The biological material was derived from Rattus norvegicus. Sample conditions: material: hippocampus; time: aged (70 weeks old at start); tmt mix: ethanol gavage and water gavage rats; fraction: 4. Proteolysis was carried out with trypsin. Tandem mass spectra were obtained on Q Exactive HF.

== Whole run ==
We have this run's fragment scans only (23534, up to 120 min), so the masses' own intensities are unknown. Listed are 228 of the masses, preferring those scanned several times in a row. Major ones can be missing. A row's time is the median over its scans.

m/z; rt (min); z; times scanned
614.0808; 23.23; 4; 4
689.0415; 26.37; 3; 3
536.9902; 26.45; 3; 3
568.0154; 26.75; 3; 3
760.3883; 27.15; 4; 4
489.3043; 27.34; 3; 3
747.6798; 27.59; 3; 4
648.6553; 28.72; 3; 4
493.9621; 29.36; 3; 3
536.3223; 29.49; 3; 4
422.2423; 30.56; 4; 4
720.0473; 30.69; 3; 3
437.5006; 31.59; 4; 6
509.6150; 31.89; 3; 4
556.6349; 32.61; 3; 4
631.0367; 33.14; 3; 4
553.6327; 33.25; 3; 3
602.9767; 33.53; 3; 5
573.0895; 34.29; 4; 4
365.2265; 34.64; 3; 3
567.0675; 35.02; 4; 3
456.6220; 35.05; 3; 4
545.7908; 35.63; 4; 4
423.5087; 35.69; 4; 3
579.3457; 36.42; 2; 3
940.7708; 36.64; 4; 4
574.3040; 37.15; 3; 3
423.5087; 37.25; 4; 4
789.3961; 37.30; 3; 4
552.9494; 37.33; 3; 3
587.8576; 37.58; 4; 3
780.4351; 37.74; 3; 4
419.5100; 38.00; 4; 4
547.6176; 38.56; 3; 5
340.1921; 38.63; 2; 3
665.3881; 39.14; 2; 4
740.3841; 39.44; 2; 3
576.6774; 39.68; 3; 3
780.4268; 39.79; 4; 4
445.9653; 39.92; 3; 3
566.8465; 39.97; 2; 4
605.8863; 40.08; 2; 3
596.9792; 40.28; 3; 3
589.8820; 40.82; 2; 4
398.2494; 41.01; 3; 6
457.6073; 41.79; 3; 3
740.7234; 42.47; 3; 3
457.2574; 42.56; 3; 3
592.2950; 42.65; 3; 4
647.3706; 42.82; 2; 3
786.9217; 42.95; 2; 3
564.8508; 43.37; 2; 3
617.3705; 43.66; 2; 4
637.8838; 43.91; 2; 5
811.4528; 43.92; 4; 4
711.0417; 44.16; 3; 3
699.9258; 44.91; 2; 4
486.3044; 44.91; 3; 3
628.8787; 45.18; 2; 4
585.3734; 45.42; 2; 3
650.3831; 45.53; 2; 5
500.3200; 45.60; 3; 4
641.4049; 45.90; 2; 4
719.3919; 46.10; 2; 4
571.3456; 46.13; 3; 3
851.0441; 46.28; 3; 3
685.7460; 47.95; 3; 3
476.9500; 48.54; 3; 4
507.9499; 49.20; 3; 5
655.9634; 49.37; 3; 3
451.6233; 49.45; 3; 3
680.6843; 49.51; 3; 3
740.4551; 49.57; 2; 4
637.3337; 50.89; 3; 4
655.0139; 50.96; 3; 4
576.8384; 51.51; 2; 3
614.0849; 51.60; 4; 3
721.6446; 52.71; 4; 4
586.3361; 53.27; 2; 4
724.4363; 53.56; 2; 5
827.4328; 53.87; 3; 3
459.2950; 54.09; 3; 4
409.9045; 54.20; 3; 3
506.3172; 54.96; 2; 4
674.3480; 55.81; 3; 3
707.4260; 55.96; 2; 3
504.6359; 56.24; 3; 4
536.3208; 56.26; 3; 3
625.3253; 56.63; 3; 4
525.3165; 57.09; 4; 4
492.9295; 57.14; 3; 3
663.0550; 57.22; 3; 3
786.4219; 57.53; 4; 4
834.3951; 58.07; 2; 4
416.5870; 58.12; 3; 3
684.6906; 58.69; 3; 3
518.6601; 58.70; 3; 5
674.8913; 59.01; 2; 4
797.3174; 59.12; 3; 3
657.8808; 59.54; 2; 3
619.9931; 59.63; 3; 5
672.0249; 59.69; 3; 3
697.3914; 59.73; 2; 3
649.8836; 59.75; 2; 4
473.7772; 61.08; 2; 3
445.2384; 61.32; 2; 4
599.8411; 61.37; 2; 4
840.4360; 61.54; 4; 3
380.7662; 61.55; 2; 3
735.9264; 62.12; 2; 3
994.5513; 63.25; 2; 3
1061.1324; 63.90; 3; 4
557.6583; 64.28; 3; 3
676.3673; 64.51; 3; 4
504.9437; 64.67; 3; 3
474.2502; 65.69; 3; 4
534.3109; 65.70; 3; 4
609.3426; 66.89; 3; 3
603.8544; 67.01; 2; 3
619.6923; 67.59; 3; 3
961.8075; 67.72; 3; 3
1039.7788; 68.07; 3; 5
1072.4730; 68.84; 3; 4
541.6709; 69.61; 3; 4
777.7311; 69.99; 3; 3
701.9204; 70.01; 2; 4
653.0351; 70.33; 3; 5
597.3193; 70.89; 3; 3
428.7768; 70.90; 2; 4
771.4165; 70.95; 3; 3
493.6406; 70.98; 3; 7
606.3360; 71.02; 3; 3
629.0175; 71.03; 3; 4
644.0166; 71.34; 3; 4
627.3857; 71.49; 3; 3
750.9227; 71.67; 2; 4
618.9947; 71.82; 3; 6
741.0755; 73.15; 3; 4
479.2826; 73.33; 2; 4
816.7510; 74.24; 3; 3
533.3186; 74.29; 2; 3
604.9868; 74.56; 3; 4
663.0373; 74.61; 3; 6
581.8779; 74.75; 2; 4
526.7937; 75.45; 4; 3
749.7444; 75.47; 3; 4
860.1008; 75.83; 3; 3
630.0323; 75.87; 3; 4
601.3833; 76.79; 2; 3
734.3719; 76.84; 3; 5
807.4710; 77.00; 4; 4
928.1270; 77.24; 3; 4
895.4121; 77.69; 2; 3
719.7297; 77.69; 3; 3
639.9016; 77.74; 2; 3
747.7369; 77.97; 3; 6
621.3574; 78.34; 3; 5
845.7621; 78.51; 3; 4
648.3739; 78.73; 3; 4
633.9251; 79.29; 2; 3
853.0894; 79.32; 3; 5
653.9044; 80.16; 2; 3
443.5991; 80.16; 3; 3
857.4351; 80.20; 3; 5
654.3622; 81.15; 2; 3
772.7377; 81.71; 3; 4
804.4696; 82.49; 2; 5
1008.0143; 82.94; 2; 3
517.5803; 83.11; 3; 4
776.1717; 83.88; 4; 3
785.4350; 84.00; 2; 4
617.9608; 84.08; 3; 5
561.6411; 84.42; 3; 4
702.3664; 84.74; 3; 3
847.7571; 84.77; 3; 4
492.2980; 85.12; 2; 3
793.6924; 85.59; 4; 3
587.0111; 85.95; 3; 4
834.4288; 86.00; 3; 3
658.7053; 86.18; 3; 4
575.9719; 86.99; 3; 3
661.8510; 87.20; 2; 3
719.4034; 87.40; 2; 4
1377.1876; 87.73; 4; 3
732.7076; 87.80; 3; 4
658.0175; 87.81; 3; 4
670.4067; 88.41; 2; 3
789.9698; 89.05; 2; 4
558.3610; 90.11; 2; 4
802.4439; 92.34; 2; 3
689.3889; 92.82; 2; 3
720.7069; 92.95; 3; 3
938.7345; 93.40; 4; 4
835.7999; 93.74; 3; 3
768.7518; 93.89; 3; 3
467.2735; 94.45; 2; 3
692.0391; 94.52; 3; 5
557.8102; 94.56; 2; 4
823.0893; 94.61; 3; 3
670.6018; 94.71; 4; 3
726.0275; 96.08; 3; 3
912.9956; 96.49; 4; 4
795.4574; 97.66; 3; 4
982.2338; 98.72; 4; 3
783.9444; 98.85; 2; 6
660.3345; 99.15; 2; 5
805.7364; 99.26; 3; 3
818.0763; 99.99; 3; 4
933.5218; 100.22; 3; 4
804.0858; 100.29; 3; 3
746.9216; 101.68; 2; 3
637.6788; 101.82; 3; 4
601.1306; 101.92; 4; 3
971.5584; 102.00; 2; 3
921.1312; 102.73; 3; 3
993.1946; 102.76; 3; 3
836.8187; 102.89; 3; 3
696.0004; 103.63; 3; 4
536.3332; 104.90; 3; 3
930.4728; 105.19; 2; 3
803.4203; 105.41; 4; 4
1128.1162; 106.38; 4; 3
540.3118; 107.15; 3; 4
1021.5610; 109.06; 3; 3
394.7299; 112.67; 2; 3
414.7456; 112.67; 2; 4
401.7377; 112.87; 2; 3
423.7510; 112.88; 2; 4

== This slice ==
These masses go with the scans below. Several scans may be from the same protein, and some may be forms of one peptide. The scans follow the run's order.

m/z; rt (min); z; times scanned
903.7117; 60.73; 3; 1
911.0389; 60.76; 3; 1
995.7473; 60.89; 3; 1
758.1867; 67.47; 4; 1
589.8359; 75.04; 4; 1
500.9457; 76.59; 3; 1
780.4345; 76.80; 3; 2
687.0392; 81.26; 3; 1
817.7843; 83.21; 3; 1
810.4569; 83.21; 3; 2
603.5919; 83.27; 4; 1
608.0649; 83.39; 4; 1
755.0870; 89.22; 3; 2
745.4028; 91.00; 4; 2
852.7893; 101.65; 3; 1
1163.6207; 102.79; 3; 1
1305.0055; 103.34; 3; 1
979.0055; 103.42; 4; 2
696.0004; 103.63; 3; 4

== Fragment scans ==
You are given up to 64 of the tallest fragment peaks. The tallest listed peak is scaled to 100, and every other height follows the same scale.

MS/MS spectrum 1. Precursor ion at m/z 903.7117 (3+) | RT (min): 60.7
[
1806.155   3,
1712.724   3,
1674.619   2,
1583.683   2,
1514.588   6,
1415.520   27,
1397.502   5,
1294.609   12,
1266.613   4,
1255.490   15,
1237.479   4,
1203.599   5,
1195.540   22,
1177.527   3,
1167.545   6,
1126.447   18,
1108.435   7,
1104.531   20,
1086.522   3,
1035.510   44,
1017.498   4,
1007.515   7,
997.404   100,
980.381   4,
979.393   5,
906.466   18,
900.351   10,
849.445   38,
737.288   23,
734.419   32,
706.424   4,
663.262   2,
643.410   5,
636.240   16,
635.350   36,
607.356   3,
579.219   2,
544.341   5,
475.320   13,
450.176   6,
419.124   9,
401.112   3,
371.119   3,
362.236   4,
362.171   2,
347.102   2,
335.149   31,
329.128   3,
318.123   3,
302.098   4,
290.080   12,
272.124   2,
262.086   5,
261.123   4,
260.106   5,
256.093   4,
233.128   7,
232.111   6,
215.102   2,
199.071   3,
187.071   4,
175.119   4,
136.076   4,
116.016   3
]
Identified fragments:
175.119  y1
335.149  y2
450.176  y3
579.219  y4
636.240  y5
737.288  y6
900.351  y7
997.404  y8
1126.447  y9
1255.490  y10
1415.520  y11
1514.588  y12
1674.619  y13
362.236  b1
475.320  b2
635.350  b3
734.419  b4
849.445  b5
906.466  b6
1035.510  b7
1195.540  b8
1294.609  b9
1583.683  b11
1712.724  b12
318.123  y2-17
979.393  y8-18
980.381  y8-17
1108.435  y9-18
1237.479  y10-18
1397.502  y11-18
1017.498  b7-18
1177.527  b8-18
607.356  a3
706.424  a4
1007.515  a7
1167.545  a8
1266.613  a9
187.071  int GE
215.102  int VD
232.111  int C(+57.02)V-28
233.128  int PY-28
260.106  int C(+57.02)V
261.123  int PY
262.086  int EC(+57.02)-28
272.124  int VDG
290.080  int EC(+57.02)
302.098  int DGE
347.102  int GEC(+57.02)
362.171  int PYT
401.112  int C(+57.02)EE-18
419.124  int C(+57.02)EE
663.262  int PYTGED
136.076  immonium Y
Sequences that fit:
1. (+304.21)-GLC(+57.02)VDGEC(+57.02)VC(+57.02)EEPYTGEDC(+57.02)R (confidence 99%)

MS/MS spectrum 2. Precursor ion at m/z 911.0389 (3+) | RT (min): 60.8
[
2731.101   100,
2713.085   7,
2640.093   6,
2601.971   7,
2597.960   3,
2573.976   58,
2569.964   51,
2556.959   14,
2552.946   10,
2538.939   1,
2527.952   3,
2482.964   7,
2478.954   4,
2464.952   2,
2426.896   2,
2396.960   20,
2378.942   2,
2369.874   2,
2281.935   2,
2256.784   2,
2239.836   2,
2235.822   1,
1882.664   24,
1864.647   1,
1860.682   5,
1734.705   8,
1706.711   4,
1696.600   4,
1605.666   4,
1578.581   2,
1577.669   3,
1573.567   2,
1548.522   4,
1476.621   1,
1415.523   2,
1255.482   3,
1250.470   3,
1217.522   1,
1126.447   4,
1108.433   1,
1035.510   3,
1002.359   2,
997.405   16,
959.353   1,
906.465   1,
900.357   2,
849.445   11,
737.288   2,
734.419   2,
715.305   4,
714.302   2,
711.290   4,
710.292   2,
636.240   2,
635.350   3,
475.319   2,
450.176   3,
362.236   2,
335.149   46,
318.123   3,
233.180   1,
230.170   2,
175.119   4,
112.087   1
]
Relative to scan 1, this peptide measures about 21.98 Da heavier. Recurring here: scan 1's y3, y5, y6, y7, y8, y9, y10 and y11. Shifted by that mass: scan 1's b8 to 1217.522, b11 to 1605.666, b12 to 1734.705.
Identified fragments:
175.119  y1
335.149  y2
450.176  y3
636.240  y5
737.288  y6
900.357  y7
997.405  y8
1126.447  y9
1255.482  y10
1415.523  y11
1882.664  y15
2256.784  y18
2369.874  y19
362.236  b1
475.319  b2
635.350  b3
734.419  b4
849.445  b5
906.465  b6
1217.522  b8
1476.621  b10
1605.666  b11
1734.705  b12
2281.935  b17
2396.960  b18
318.123  y2-17
1108.433  y9-18
1864.647  y15-18
2378.942  b18-18
1577.669  a11
1706.711  a12
2731.101  precursor
112.087  immonium R-17
Sequences that fit:
1. (+304.21)-GLC(+57.02)VDGEC(+57.02)VC(+57.02)EEPYTGEDC(+57.02)R with a sodium ion in place of a proton (+21.982 Da); the site is not settled (confidence 90%)

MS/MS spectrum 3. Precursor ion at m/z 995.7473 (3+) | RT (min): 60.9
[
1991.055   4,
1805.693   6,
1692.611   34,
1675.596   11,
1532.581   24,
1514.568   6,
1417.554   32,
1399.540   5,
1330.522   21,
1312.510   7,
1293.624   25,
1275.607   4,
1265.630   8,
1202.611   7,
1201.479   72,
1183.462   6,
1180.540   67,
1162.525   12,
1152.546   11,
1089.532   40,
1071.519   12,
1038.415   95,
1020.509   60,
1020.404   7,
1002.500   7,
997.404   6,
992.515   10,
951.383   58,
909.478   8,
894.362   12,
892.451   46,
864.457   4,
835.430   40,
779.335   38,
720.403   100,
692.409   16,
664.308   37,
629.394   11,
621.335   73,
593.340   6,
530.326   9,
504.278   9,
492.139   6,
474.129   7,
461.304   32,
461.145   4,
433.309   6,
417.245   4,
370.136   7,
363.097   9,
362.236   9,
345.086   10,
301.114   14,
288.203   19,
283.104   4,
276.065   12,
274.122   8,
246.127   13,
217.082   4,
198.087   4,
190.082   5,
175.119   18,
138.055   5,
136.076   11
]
Identified fragments:
175.119  y1
288.203  y2
417.245  y3
504.278  y4
664.308  y5
779.335  y6
894.362  y7
951.383  y8
1038.415  y9
1201.479  y10
1330.522  y11
1417.554  y12
1532.581  y13
1692.611  y14
1805.693  y15
1312.510  y22^2
362.236  b1
461.304  b2
621.335  b3
720.403  b4
835.430  b5
892.451  b6
1020.509  b7
1180.540  b8
1293.624  b9
1020.404  y9-18
1183.462  y10-18
1399.540  y12-18
1514.568  y13-18
1675.596  y14-17
1002.500  b7-18
1162.525  b8-18
1275.607  b9-18
433.309  a2
593.340  a3
692.409  a4
864.457  a6
992.515  a7
1152.546  a8
1265.630  a9
217.082  int SE
246.127  int C(+57.02)I-28
274.122  int C(+57.02)I
276.065  int C(+57.02)D
301.114  int DGQ
345.086  int C(+57.02)DS-18
363.097  int C(+57.02)DS
461.145  int DGQC(+57.02)
492.139  int C(+57.02)DSE
136.076  immonium Y
Sequences that fit:
1. (+304.21)-GVC(+57.02)VDGQC(+57.02)IC(+57.02)DSEYSGDDC(+57.02)SELR (confidence 99%)

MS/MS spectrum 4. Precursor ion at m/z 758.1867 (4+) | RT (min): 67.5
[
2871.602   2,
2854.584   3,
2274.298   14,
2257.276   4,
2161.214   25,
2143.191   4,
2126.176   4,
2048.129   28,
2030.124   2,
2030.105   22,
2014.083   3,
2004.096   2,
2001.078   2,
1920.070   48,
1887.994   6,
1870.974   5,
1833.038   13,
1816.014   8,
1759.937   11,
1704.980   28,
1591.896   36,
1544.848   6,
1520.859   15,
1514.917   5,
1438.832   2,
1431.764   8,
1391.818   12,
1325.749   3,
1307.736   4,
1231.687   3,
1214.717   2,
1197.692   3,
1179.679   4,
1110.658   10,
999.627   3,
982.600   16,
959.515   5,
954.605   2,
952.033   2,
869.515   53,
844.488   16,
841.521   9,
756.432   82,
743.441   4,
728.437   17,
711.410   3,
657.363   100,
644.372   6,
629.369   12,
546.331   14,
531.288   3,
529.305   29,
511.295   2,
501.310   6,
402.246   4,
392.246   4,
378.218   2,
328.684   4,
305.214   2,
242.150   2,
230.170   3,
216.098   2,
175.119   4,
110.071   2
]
Identified fragments:
175.119  y1
402.246  y3
531.288  y4
644.372  y5
743.441  y6
844.488  y7
959.515  y8
1391.818  y9
1520.859  y10
1591.896  y11
1704.980  y12
1833.038  y13
1920.070  y14
2048.129  y15
2161.214  y16
2274.298  y17
392.246  b1
529.305  b2
657.363  b3
756.432  b4
869.515  b5
982.600  b6
1110.658  b7
1197.692  b8
1325.749  b9
1438.832  b10
1816.014  y13-17
952.033  y14-17^2
2030.124  y15-18
2143.191  y16-18
2257.276  y17-17
511.295  b2-18
1179.679  b8-18
1307.736  b9-18
711.410  b10-17^2
501.310  a2
629.369  a3
728.437  a4
841.521  a5
954.605  a6
216.098  int QS
242.150  int LQ
110.071  immonium H
305.214  cleaved tag
Sequences that fit:
1. (+304.21)-SHQVLLQSQLAEK(+304.21)DTVIENLR (confidence 99%)

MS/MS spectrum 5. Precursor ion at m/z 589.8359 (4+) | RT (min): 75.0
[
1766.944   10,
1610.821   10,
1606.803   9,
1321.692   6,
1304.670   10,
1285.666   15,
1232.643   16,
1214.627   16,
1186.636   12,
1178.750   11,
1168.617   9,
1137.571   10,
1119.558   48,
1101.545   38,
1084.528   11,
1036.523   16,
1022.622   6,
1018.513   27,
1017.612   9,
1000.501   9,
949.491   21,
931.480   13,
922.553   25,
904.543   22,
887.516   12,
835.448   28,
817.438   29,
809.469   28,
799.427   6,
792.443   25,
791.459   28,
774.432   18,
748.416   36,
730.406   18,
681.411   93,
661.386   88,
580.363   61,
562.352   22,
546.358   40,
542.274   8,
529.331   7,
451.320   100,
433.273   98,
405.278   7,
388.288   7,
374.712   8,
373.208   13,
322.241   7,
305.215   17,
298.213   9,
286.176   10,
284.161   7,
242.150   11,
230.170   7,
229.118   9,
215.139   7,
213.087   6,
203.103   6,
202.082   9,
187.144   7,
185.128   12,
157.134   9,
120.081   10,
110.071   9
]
Identified fragments:
451.320  y1
580.363  y2
681.411  y3
809.469  y4
922.553  y5
433.273  b1
546.358  b2
661.386  b3
748.416  b4
835.448  b5
949.491  b6
1036.523  b7
1137.571  b8
1321.692  b10
562.352  y2-18
791.459  y4-18
792.443  y4-17
904.543  y5-18
529.331  b2-17
730.406  b4-18
817.438  b5-18
931.480  b6-18
1018.513  b7-18
1119.558  b8-18
1232.643  b9-18
1304.670  b10-17
405.278  a1
157.134  int IA-28
185.128  int IA
187.144  int TI-28
202.082  int SN
215.139  int TI
229.118  int LD
242.150  int LQ
286.176  int TIA
298.213  int IAI
373.208  int STIA
305.215  cleaved tag
Sequences that fit:
1. (+304.21)-QLDSSNSTIAILQTEK(+304.21) (confidence 99%)

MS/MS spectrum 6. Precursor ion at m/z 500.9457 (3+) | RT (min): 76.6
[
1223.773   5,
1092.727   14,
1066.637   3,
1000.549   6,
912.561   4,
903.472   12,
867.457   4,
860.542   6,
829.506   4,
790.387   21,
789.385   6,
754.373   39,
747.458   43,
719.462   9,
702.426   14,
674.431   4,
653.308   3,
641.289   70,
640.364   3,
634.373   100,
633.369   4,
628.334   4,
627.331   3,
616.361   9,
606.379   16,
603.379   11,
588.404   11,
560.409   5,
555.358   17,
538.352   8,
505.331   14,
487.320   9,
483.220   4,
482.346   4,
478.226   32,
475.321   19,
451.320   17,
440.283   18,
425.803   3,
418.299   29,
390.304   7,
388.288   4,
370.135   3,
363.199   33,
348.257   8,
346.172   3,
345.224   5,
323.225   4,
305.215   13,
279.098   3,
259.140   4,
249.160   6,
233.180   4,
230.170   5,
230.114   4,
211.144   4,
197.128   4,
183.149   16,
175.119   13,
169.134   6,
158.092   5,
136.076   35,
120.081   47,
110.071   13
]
Identified fragments:
175.119  y1
363.199  y3
478.226  y4
641.289  y5
754.373  y6
867.457  y7
418.299  b1
505.331  b2
634.373  b3
747.458  b4
860.542  b5
158.092  y1-17
259.140  y2-17
346.172  y3-17
487.320  b2-18
616.361  b3-18
390.304  a1
606.379  a3
719.462  a4
279.098  int YD
136.076  immonium Y
305.215  cleaved tag
Sequences that fit:
1. (+304.21)-LSEILYDSTR (confidence 99%)

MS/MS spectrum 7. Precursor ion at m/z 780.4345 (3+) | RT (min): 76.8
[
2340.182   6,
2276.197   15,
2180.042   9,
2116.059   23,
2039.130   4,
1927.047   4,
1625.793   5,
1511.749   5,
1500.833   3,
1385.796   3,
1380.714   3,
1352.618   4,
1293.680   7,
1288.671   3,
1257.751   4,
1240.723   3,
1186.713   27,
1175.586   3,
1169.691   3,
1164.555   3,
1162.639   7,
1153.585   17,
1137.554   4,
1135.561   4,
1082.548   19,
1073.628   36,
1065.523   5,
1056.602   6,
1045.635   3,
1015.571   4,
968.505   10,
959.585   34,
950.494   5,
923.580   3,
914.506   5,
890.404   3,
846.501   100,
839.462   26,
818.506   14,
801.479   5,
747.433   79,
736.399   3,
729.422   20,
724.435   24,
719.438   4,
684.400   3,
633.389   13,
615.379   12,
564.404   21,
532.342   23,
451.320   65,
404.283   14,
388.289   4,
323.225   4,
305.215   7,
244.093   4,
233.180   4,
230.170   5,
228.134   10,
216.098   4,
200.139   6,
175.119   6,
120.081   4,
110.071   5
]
Identified fragments:
451.320  y1
564.404  y2
724.435  y3
839.462  y4
968.505  y5
1082.548  y6
1153.585  y7
1380.714  y9
404.283  b1
532.342  b2
633.389  b3
747.433  b4
846.501  b5
959.585  b6
1073.628  b7
1186.713  b8
1257.751  b9
1500.833  b11
950.494  y5-18
1065.523  y6-17
615.379  b3-18
729.422  b4-18
1056.602  b7-17
1169.691  b8-17
1240.723  b9-17
719.438  a4
818.506  a5
1045.635  a7
200.139  int LN-28
216.098  int TN
228.134  int LN
244.093  int NE
305.215  cleaved tag
Sequences that fit:
1. (+304.21)-VQTNVLNIANEDC(+57.02)IK(+304.21) (confidence 99%)

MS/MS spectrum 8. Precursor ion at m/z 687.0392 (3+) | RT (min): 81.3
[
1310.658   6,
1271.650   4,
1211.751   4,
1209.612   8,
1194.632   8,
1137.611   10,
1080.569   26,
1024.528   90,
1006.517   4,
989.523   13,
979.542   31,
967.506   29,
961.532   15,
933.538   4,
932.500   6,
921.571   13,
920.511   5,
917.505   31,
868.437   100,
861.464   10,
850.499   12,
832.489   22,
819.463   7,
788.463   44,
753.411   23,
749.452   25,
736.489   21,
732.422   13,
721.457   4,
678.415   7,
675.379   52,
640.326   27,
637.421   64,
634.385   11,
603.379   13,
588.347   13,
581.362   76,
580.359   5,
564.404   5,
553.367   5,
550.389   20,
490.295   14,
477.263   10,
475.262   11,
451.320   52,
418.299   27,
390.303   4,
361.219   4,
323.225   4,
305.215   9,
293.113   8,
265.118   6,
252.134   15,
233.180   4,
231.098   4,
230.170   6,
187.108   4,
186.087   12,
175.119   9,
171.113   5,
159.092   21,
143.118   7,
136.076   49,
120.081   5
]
Identified fragments:
175.119  y1
361.219  y3
475.262  y4
588.347  y5
675.379  y6
788.463  y7
917.505  y8
1080.569  y9
1209.612  y10
1310.658  y11
418.299  b1
581.362  b2
678.415  b3
749.452  b4
850.499  b5
979.542  b6
1271.650  b8
832.489  b5-18
961.532  b6-18
390.303  a1
553.367  a2
721.457  a4
187.108  int SV
231.098  int TE
265.118  int EY-28
293.113  int EY
136.076  immonium Y
305.215  cleaved tag
Sequences that fit:
1. (+304.21)-LYPATEYEISLNSVR (confidence 99%)
Likely also present: (+304.21)-GDYLDVGIGQVSVK(+304.21)/3 at m/z 686.73, with y1 451.320, b2 477.263, y2 550.389, y3 637.421, b3 640.326, y4 736.489, b4 753.411, b5 868.437, y6 921.571, b6 967.506, b7 1024.528, b8 1137.611, b9 1194.632

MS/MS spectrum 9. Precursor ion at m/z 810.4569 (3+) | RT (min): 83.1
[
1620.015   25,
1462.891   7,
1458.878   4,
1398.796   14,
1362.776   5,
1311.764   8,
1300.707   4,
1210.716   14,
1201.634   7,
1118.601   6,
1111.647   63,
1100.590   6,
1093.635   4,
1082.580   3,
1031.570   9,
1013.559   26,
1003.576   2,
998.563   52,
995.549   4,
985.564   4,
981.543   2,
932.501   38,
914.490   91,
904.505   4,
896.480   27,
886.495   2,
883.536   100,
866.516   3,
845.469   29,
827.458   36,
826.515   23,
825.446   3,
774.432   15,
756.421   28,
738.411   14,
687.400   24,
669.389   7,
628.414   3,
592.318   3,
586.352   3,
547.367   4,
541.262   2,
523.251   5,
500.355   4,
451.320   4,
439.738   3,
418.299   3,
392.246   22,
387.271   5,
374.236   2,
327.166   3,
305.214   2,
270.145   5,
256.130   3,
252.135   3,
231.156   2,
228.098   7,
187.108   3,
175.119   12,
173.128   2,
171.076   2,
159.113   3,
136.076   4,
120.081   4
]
Identified fragments:
175.119  y1
387.271  y3
500.355  y4
628.414  y5
826.515  y7
883.536  y8
998.563  y9
1111.647  y10
1210.716  y11
1311.764  y12
1398.796  y13
392.246  b1
586.352  b3
687.400  b4
774.432  b5
845.469  b6
932.501  b7
1031.570  b8
1118.601  b9
866.516  y8-17
981.543  y9-17
1093.635  y10-18
669.389  b4-18
756.421  b5-18
827.458  b6-18
914.490  b7-18
1013.559  b8-18
1100.590  b9-18
1201.634  b10-18
1300.707  b11-18
904.505  a7
1003.576  a8
159.113  int SV-28
187.108  int SV
256.130  int GPT
327.166  int PTQ
541.262  int PPTSAS
305.214  cleaved tag
Sequences that fit:
1. (+304.21)-SPPTSASVSTVIDGPTQILVR (confidence 99%)

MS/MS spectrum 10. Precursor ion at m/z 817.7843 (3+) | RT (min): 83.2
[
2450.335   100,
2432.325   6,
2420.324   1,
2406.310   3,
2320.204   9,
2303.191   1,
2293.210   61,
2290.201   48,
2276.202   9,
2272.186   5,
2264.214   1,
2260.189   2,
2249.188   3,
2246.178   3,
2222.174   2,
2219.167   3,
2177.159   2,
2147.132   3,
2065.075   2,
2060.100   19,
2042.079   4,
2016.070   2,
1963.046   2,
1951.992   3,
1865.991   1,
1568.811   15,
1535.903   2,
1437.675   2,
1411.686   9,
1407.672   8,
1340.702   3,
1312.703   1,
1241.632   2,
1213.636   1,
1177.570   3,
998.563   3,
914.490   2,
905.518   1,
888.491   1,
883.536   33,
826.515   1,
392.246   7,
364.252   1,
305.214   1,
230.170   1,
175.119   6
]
Identified fragments: no assignments
Sequences that fit: unknown

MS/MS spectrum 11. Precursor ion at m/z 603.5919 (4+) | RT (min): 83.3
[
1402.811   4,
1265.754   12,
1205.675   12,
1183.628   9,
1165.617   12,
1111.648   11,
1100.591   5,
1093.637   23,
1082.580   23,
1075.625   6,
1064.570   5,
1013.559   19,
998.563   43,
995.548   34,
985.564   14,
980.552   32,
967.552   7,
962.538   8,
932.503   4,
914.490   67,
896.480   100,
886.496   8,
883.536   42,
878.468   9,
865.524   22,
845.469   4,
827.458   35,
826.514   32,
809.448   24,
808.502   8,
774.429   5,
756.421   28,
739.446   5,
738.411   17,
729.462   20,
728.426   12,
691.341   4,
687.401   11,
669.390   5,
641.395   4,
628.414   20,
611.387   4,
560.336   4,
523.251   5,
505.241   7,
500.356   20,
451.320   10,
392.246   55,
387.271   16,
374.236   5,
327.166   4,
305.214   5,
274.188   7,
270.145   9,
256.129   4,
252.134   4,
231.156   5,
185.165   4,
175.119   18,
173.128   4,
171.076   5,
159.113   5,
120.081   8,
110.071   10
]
Identified fragments: no assignments
Sequences that fit: unassigned

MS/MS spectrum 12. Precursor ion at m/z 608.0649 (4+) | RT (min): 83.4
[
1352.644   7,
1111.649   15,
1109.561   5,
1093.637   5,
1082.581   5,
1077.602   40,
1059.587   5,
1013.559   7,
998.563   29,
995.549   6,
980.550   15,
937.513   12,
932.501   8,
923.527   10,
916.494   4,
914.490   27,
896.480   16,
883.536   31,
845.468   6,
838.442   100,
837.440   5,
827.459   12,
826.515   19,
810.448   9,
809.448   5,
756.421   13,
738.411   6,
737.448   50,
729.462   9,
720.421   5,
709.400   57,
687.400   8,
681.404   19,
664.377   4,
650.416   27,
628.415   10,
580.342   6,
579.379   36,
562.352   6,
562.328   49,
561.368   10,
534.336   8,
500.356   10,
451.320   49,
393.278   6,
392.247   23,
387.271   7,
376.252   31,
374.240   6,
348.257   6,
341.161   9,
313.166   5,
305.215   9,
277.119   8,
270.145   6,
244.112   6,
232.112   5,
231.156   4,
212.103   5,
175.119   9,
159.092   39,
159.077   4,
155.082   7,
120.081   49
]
Identified fragments:
451.320  y1
579.379  y2
650.416  y3
737.448  y4
923.527  y5
980.550  y6
1077.602  y7
376.252  b1
562.328  b2
709.400  b3
838.442  b4
937.513  b5
1109.561  b7
1352.644  b9
561.368  y2-18
562.352  y2-17
720.421  y4-17
1059.587  y7-18
348.257  a1
534.336  a2
681.404  a3
810.448  a4
155.082  int PG
159.077  int SA
212.103  int NP
277.119  int FE
341.161  int PGW
120.081  immonium F
159.092  immonium W
305.215  cleaved tag
Sequences that fit:
1. (+304.21)-AWFEVGDENPGWSAQK(+304.21) (confidence 99%)

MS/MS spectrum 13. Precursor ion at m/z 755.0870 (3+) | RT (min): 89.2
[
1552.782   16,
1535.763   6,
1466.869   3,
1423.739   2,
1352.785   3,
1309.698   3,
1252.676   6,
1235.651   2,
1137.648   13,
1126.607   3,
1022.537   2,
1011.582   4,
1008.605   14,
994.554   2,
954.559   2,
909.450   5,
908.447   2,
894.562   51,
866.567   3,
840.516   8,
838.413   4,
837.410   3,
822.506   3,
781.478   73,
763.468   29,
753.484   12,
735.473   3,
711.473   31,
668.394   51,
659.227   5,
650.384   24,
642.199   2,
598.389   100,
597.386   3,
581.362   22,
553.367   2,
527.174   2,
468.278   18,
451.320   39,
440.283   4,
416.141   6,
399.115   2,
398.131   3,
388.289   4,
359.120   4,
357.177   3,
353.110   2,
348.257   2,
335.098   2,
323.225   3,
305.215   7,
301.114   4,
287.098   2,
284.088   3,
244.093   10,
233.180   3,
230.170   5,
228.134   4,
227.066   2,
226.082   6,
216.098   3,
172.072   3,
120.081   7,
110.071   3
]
Identified fragments: no assignments
Sequences that fit: unassigned

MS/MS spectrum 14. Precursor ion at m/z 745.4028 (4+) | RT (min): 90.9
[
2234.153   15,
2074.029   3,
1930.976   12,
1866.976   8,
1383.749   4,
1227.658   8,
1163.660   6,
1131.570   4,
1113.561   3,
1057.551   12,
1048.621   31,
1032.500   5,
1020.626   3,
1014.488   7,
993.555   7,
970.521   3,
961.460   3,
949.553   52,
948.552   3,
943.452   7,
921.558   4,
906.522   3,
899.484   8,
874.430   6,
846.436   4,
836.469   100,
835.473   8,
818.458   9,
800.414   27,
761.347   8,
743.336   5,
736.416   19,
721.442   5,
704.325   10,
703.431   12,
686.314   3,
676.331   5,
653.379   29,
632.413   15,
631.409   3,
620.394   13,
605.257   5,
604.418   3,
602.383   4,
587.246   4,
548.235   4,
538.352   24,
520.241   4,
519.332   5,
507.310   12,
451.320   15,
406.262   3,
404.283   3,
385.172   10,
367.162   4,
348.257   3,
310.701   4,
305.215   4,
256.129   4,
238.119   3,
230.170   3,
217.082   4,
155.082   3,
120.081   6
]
Identified fragments:
451.320  y1
538.352  y2
653.379  y3
800.414  y4
899.484  y5
970.521  y6
1057.551  y7
1227.658  y9
1383.749  y11
1930.976  y16
406.262  b1
507.310  b2
620.394  b3
721.442  b4
836.469  b5
949.553  b6
1048.621  b7
736.416  y4-64
906.522  y6-64
993.555  y7-64
1163.660  y9-64
1866.976  y16-64
602.383  b3-18
703.431  b4-18
818.458  b5-18
921.558  a6
1020.626  a7
155.082  int PG
217.082  int TD
238.119  int PGT-18
256.129  int PGT
385.172  int PGTE
548.235  int PGTEY
605.257  int PGTEYG
305.215  cleaved tag
Sequences that fit:
1. (+304.21)-TTLTDLVPGTEYGVGISAVM(+15.99)N(+0.98)SK(+304.21) (confidence 99%)

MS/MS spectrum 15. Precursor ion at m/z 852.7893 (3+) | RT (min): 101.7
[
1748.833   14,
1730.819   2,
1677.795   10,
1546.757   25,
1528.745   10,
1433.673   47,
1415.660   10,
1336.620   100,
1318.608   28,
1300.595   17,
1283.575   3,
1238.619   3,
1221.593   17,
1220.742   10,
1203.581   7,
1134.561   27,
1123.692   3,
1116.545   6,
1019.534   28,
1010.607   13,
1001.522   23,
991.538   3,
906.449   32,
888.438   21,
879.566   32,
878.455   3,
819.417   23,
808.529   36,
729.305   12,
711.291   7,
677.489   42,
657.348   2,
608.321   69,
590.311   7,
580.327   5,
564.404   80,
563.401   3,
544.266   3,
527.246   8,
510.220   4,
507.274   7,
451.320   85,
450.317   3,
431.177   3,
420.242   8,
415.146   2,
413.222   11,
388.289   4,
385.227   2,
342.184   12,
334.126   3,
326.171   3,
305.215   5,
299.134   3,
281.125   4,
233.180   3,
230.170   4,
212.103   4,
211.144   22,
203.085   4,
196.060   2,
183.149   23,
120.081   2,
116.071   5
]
Identified fragments:
451.320  y1
564.404  y2
677.489  y3
808.529  y4
879.566  y5
1010.607  y6
1123.692  y7
1220.742  y8
420.242  b1
507.274  b2
608.321  b3
819.417  b5
906.449  b6
1019.534  b7
1134.561  b8
1221.593  b9
1336.620  b10
1433.673  b11
1546.757  b12
1677.795  b13
1748.833  b14
590.311  b3-18
888.438  b6-18
1001.522  b7-18
1116.545  b8-18
1203.581  b9-18
1318.608  b10-18
1415.660  b11-18
1528.745  b12-18
1730.819  b14-18
580.327  a3
878.455  a6
991.538  a7
183.149  int PL-28
203.085  int MA
211.144  int PL
212.103  int PN
281.125  int PNS-18
299.134  int PNS
326.171  int DPL
334.126  int MAM
342.184  int PLM
413.222  int PLMA
415.146  int DSDP
431.177  int LDSD
527.246  int PNSLD
544.266  int PLMAM
657.348  int PLMAML
305.215  cleaved tag
Sequences that fit:
1. (+304.21)-DSTPNSLDSDPLMAMLLK(+304.21) (confidence 99%)

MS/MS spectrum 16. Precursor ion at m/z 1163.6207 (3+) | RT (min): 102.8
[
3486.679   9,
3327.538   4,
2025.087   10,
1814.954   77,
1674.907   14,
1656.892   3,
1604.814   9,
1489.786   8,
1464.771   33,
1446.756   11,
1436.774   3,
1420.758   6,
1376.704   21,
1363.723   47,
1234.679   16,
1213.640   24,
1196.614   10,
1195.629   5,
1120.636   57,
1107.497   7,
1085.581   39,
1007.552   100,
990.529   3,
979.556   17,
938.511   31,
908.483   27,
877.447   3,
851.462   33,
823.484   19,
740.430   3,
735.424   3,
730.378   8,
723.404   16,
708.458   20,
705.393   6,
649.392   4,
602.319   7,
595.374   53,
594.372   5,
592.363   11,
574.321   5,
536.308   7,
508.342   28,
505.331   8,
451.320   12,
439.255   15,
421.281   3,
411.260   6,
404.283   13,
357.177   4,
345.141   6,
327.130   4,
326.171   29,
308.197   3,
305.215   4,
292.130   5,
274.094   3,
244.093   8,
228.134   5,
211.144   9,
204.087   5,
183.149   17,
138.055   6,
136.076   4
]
Identified fragments:
451.320  y1
508.342  y2
595.374  y3
708.458  y4
823.484  y5
938.511  y6
1085.581  y7
1213.640  y8
1376.704  y9
1489.786  y10
1604.814  y11
1814.954  y13
2025.087  y15
404.283  b1
505.331  b2
592.363  b3
723.404  b4
851.462  b5
908.483  b6
1007.552  b7
1120.636  b8
1234.679  b9
1363.723  b10
1464.771  b11
1674.907  b13
1195.629  y8-18
1196.614  y8-17
705.393  b4-18
990.529  b7-17
1446.756  b11-18
1656.892  b13-18
979.556  a7
1436.774  a11
183.149  int PL-28
211.144  int PL
228.134  int IN
244.093  int NE
292.130  int YQ
308.197  int PLP
326.171  int PID
327.130  int NET-18
345.141  int NET
357.177  int INE
421.281  int PLPI
439.255  int LPID
536.308  int PLPID
602.319  int PIDLY
649.392  int PLPIDL
730.378  int PIDLYQ
136.076  immonium Y
305.215  cleaved tag
Sequences that fit:
1. (+304.21)-VTSMQGVINETPLPIDLYQFDDISGK(+304.21) (confidence 99%)

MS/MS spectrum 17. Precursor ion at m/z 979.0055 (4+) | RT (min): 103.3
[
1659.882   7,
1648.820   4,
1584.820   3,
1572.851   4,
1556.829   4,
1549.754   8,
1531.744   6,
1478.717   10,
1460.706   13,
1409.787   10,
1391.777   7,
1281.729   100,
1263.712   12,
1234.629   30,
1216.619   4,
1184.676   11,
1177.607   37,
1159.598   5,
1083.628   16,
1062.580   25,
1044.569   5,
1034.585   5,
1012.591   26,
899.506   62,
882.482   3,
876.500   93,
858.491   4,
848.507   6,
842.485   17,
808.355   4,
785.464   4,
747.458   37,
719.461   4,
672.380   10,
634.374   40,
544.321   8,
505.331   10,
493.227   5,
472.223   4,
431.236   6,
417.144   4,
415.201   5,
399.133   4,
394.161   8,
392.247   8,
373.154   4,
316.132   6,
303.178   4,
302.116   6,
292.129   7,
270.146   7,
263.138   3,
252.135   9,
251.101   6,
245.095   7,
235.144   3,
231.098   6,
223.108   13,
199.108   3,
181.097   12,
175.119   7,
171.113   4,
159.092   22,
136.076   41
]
Identified fragments:
175.119  y1
303.178  y2
431.236  y3
544.321  y4
672.380  y5
785.464  y6
842.485  y7
899.506  y8
1012.591  y9
1083.628  y10
1184.676  y11
1281.729  y12
1409.787  y13
1572.851  y14
1659.882  y15
392.247  b1
505.331  b2
634.374  b3
747.458  b4
876.500  b5
1062.580  b6
1177.607  b7
1234.629  b8
1478.717  b10
1549.754  b11
1648.820  b12
882.482  y8-17
1263.712  y12-18
1391.777  y13-18
858.491  b5-18
1044.569  b6-18
1159.598  b7-18
1216.619  b8-18
1460.706  b10-18
1531.744  b11-18
1584.820  b12-64
719.461  a4
848.507  a5
1034.585  a6
171.113  int AV
181.097  int PT-18
199.108  int PT
223.108  int SY-28
231.098  int TE
235.144  int YV-28
245.095  int PM(+15.99)
251.101  int SY
252.135  int PTA-18
263.138  int YV
270.146  int PTA
292.129  int YQ
302.116  int WD
316.132  int PM(+15.99)A
373.154  int GPM(+15.99)A
394.161  int TEY
415.201  int PM(+15.99)AV
417.144  int DGPM(+15.99)
493.227  int VTEY
136.076  immonium Y
159.092  immonium W
Sequences that fit:
1. (+304.21)-SIELEWDGPM(+15.99)AVTEYVISYQPTALGGLQLQQR (confidence 99%)

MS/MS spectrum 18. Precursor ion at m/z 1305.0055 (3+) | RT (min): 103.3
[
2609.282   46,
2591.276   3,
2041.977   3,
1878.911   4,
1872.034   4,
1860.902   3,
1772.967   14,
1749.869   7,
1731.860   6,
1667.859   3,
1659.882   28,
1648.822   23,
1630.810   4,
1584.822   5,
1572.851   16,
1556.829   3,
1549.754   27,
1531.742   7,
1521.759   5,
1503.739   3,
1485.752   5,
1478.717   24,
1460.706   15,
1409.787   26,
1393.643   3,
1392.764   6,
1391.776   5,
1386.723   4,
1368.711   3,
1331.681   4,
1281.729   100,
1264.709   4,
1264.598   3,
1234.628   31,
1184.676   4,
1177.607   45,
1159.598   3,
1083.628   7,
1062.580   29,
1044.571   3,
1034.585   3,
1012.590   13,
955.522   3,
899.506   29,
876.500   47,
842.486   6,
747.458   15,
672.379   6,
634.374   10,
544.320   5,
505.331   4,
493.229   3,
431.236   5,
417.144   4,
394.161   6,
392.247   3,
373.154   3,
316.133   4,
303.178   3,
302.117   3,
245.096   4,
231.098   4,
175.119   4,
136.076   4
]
The same neutral mass as scan 17, in a different charge state and at about the same time. Shared peaks include scan 17's y8, y9, y10, y11, y12, y13, y14 and y15.
Identified fragments:
175.119  y1
303.178  y2
431.236  y3
544.320  y4
672.379  y5
842.486  y7
899.506  y8
1012.590  y9
1083.628  y10
1184.676  y11
1281.729  y12
1409.787  y13
1572.851  y14
1659.882  y15
1772.967  y16
1872.034  y17
1368.711  y25^2
392.247  b1
505.331  b2
634.374  b3
747.458  b4
876.500  b5
1062.580  b6
1177.607  b7
1234.628  b8
1331.681  b9
1478.717  b10
1549.754  b11
1648.822  b12
1749.869  b13
1878.911  b14
2041.977  b15
1264.709  y12-17
1391.776  y13-18
1392.764  y13-17
1044.571  b6-18
1159.598  b7-18
1460.706  b10-18
1485.752  b11-64
1531.742  b11-18
1584.822  b12-64
1630.810  b12-18
1731.860  b13-18
1860.902  b14-18
1034.585  a6
1521.759  a11
231.098  int TE
245.096  int PM(+15.99)
302.117  int GPM(+15.99)
316.133  int PM(+15.99)A
373.154  int GPM(+15.99)A
394.161  int TEY
417.144  int DGPM(+15.99)
493.229  int VTEY
136.076  immonium Y
Sequences that fit:
1. (+304.21)-SIELEWDGPM(+15.99)AVTEYVISYQPTALGGLQLQQR (confidence 99%)

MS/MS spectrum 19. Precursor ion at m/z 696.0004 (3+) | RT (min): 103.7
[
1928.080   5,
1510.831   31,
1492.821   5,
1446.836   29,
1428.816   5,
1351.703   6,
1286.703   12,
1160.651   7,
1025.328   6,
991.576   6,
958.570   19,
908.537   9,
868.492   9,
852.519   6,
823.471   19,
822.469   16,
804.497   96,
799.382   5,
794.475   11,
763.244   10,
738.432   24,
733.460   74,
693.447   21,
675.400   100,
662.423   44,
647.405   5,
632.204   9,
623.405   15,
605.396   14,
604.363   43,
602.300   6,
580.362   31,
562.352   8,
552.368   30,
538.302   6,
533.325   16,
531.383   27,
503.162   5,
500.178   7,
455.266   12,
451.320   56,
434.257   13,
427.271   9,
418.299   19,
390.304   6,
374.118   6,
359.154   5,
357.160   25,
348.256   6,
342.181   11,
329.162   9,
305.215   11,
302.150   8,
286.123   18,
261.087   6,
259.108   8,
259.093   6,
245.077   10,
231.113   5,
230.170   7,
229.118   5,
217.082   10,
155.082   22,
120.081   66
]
Identified fragments:
451.320  y1
552.368  y2
623.405  y3
738.432  y4
245.077  b2
374.118  b3
503.162  b4
632.204  b5
763.244  b6
605.396  y3-18
217.082  a2
305.215  cleaved tag
Sequences that fit:
1. DEEEEMMEVLLDATK(+304.21) (confidence 99%)

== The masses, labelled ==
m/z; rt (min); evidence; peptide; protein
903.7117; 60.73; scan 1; (+304.21)-GLC(+57.02)VDGEC(+57.02)VC(+57.02)EEPYTGEDC(+57.02)R; Tnr
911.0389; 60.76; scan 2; (+304.21)-GLC(+57.02)VDGEC(+57.02)VC(+57.02)EEPYTGEDC(+57.02)R, carrying a sodium ion in place of a proton (+21.982 Da) at an undetermined site; Tnr
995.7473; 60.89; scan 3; (+304.21)-GVC(+57.02)VDGQC(+57.02)IC(+57.02)DSEYSGDDC(+57.02)SELR; Tnr
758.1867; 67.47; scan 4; (+304.21)-SHQVLLQSQLAEK(+304.21)DTVIENLR; Uso1
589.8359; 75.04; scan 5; (+304.21)-QLDSSNSTIAILQTEK(+304.21); Uso1
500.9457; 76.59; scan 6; (+304.21)-LSEILYDSTR; Tenm3
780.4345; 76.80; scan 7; (+304.21)-VQTNVLNIANEDC(+57.02)IK(+304.21); Tenm3
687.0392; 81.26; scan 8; (+304.21)-LYPATEYEISLNSVR; Tnr
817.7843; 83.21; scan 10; not assigned; -
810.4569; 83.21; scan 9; (+304.21)-SPPTSASVSTVIDGPTQILVR; Tnr
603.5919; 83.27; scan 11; not assigned; -
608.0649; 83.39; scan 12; (+304.21)-AWFEVGDENPGWSAQK(+304.21); Uso1
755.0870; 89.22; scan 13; not assigned; -
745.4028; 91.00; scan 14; (+304.21)-TTLTDLVPGTEYGVGISAVM(+15.99)N(+0.98)SK(+304.21); Tnr
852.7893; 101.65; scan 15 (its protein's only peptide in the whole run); (+304.21)-DSTPNSLDSDPLMAMLLK(+304.21); Nav1 (rests on one peptide)
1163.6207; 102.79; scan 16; (+304.21)-VTSMQGVINETPLPIDLYQFDDISGK(+304.21); Tenm3
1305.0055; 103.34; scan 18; (+304.21)-SIELEWDGPM(+15.99)AVTEYVISYQPTALGGLQLQQR; Tnr
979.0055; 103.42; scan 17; (+304.21)-SIELEWDGPM(+15.99)AVTEYVISYQPTALGGLQLQQR; Tnr
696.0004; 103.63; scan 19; DEEEEMMEVLLDATK(+304.21); Tnr

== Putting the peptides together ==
- Scans 1, 2, 3, 8, 9, 14, 17, 18 and 19: 7 peptides of Tenascin-R (Tnr, F1LQ63). These scans cover residues 212-234, 243-262, 341-372, 493-513, 651-673, 812-826 and 923-937 of its 1358 residues.
- Scans 4, 5 and 12: 3 peptides of General vesicular transport factor p115 (Uso1, P41542). These scans cover residues 261-276, 744-764 and 877-892 of its 959 residues.
- Scans 6, 7 and 16: 3 peptides of Teneurin transmembrane protein 3 (Tenm3, A0ABK0M886). These scans cover residues 1977-1986, 2048-2073 and 2530-2544 of its 2720 residues.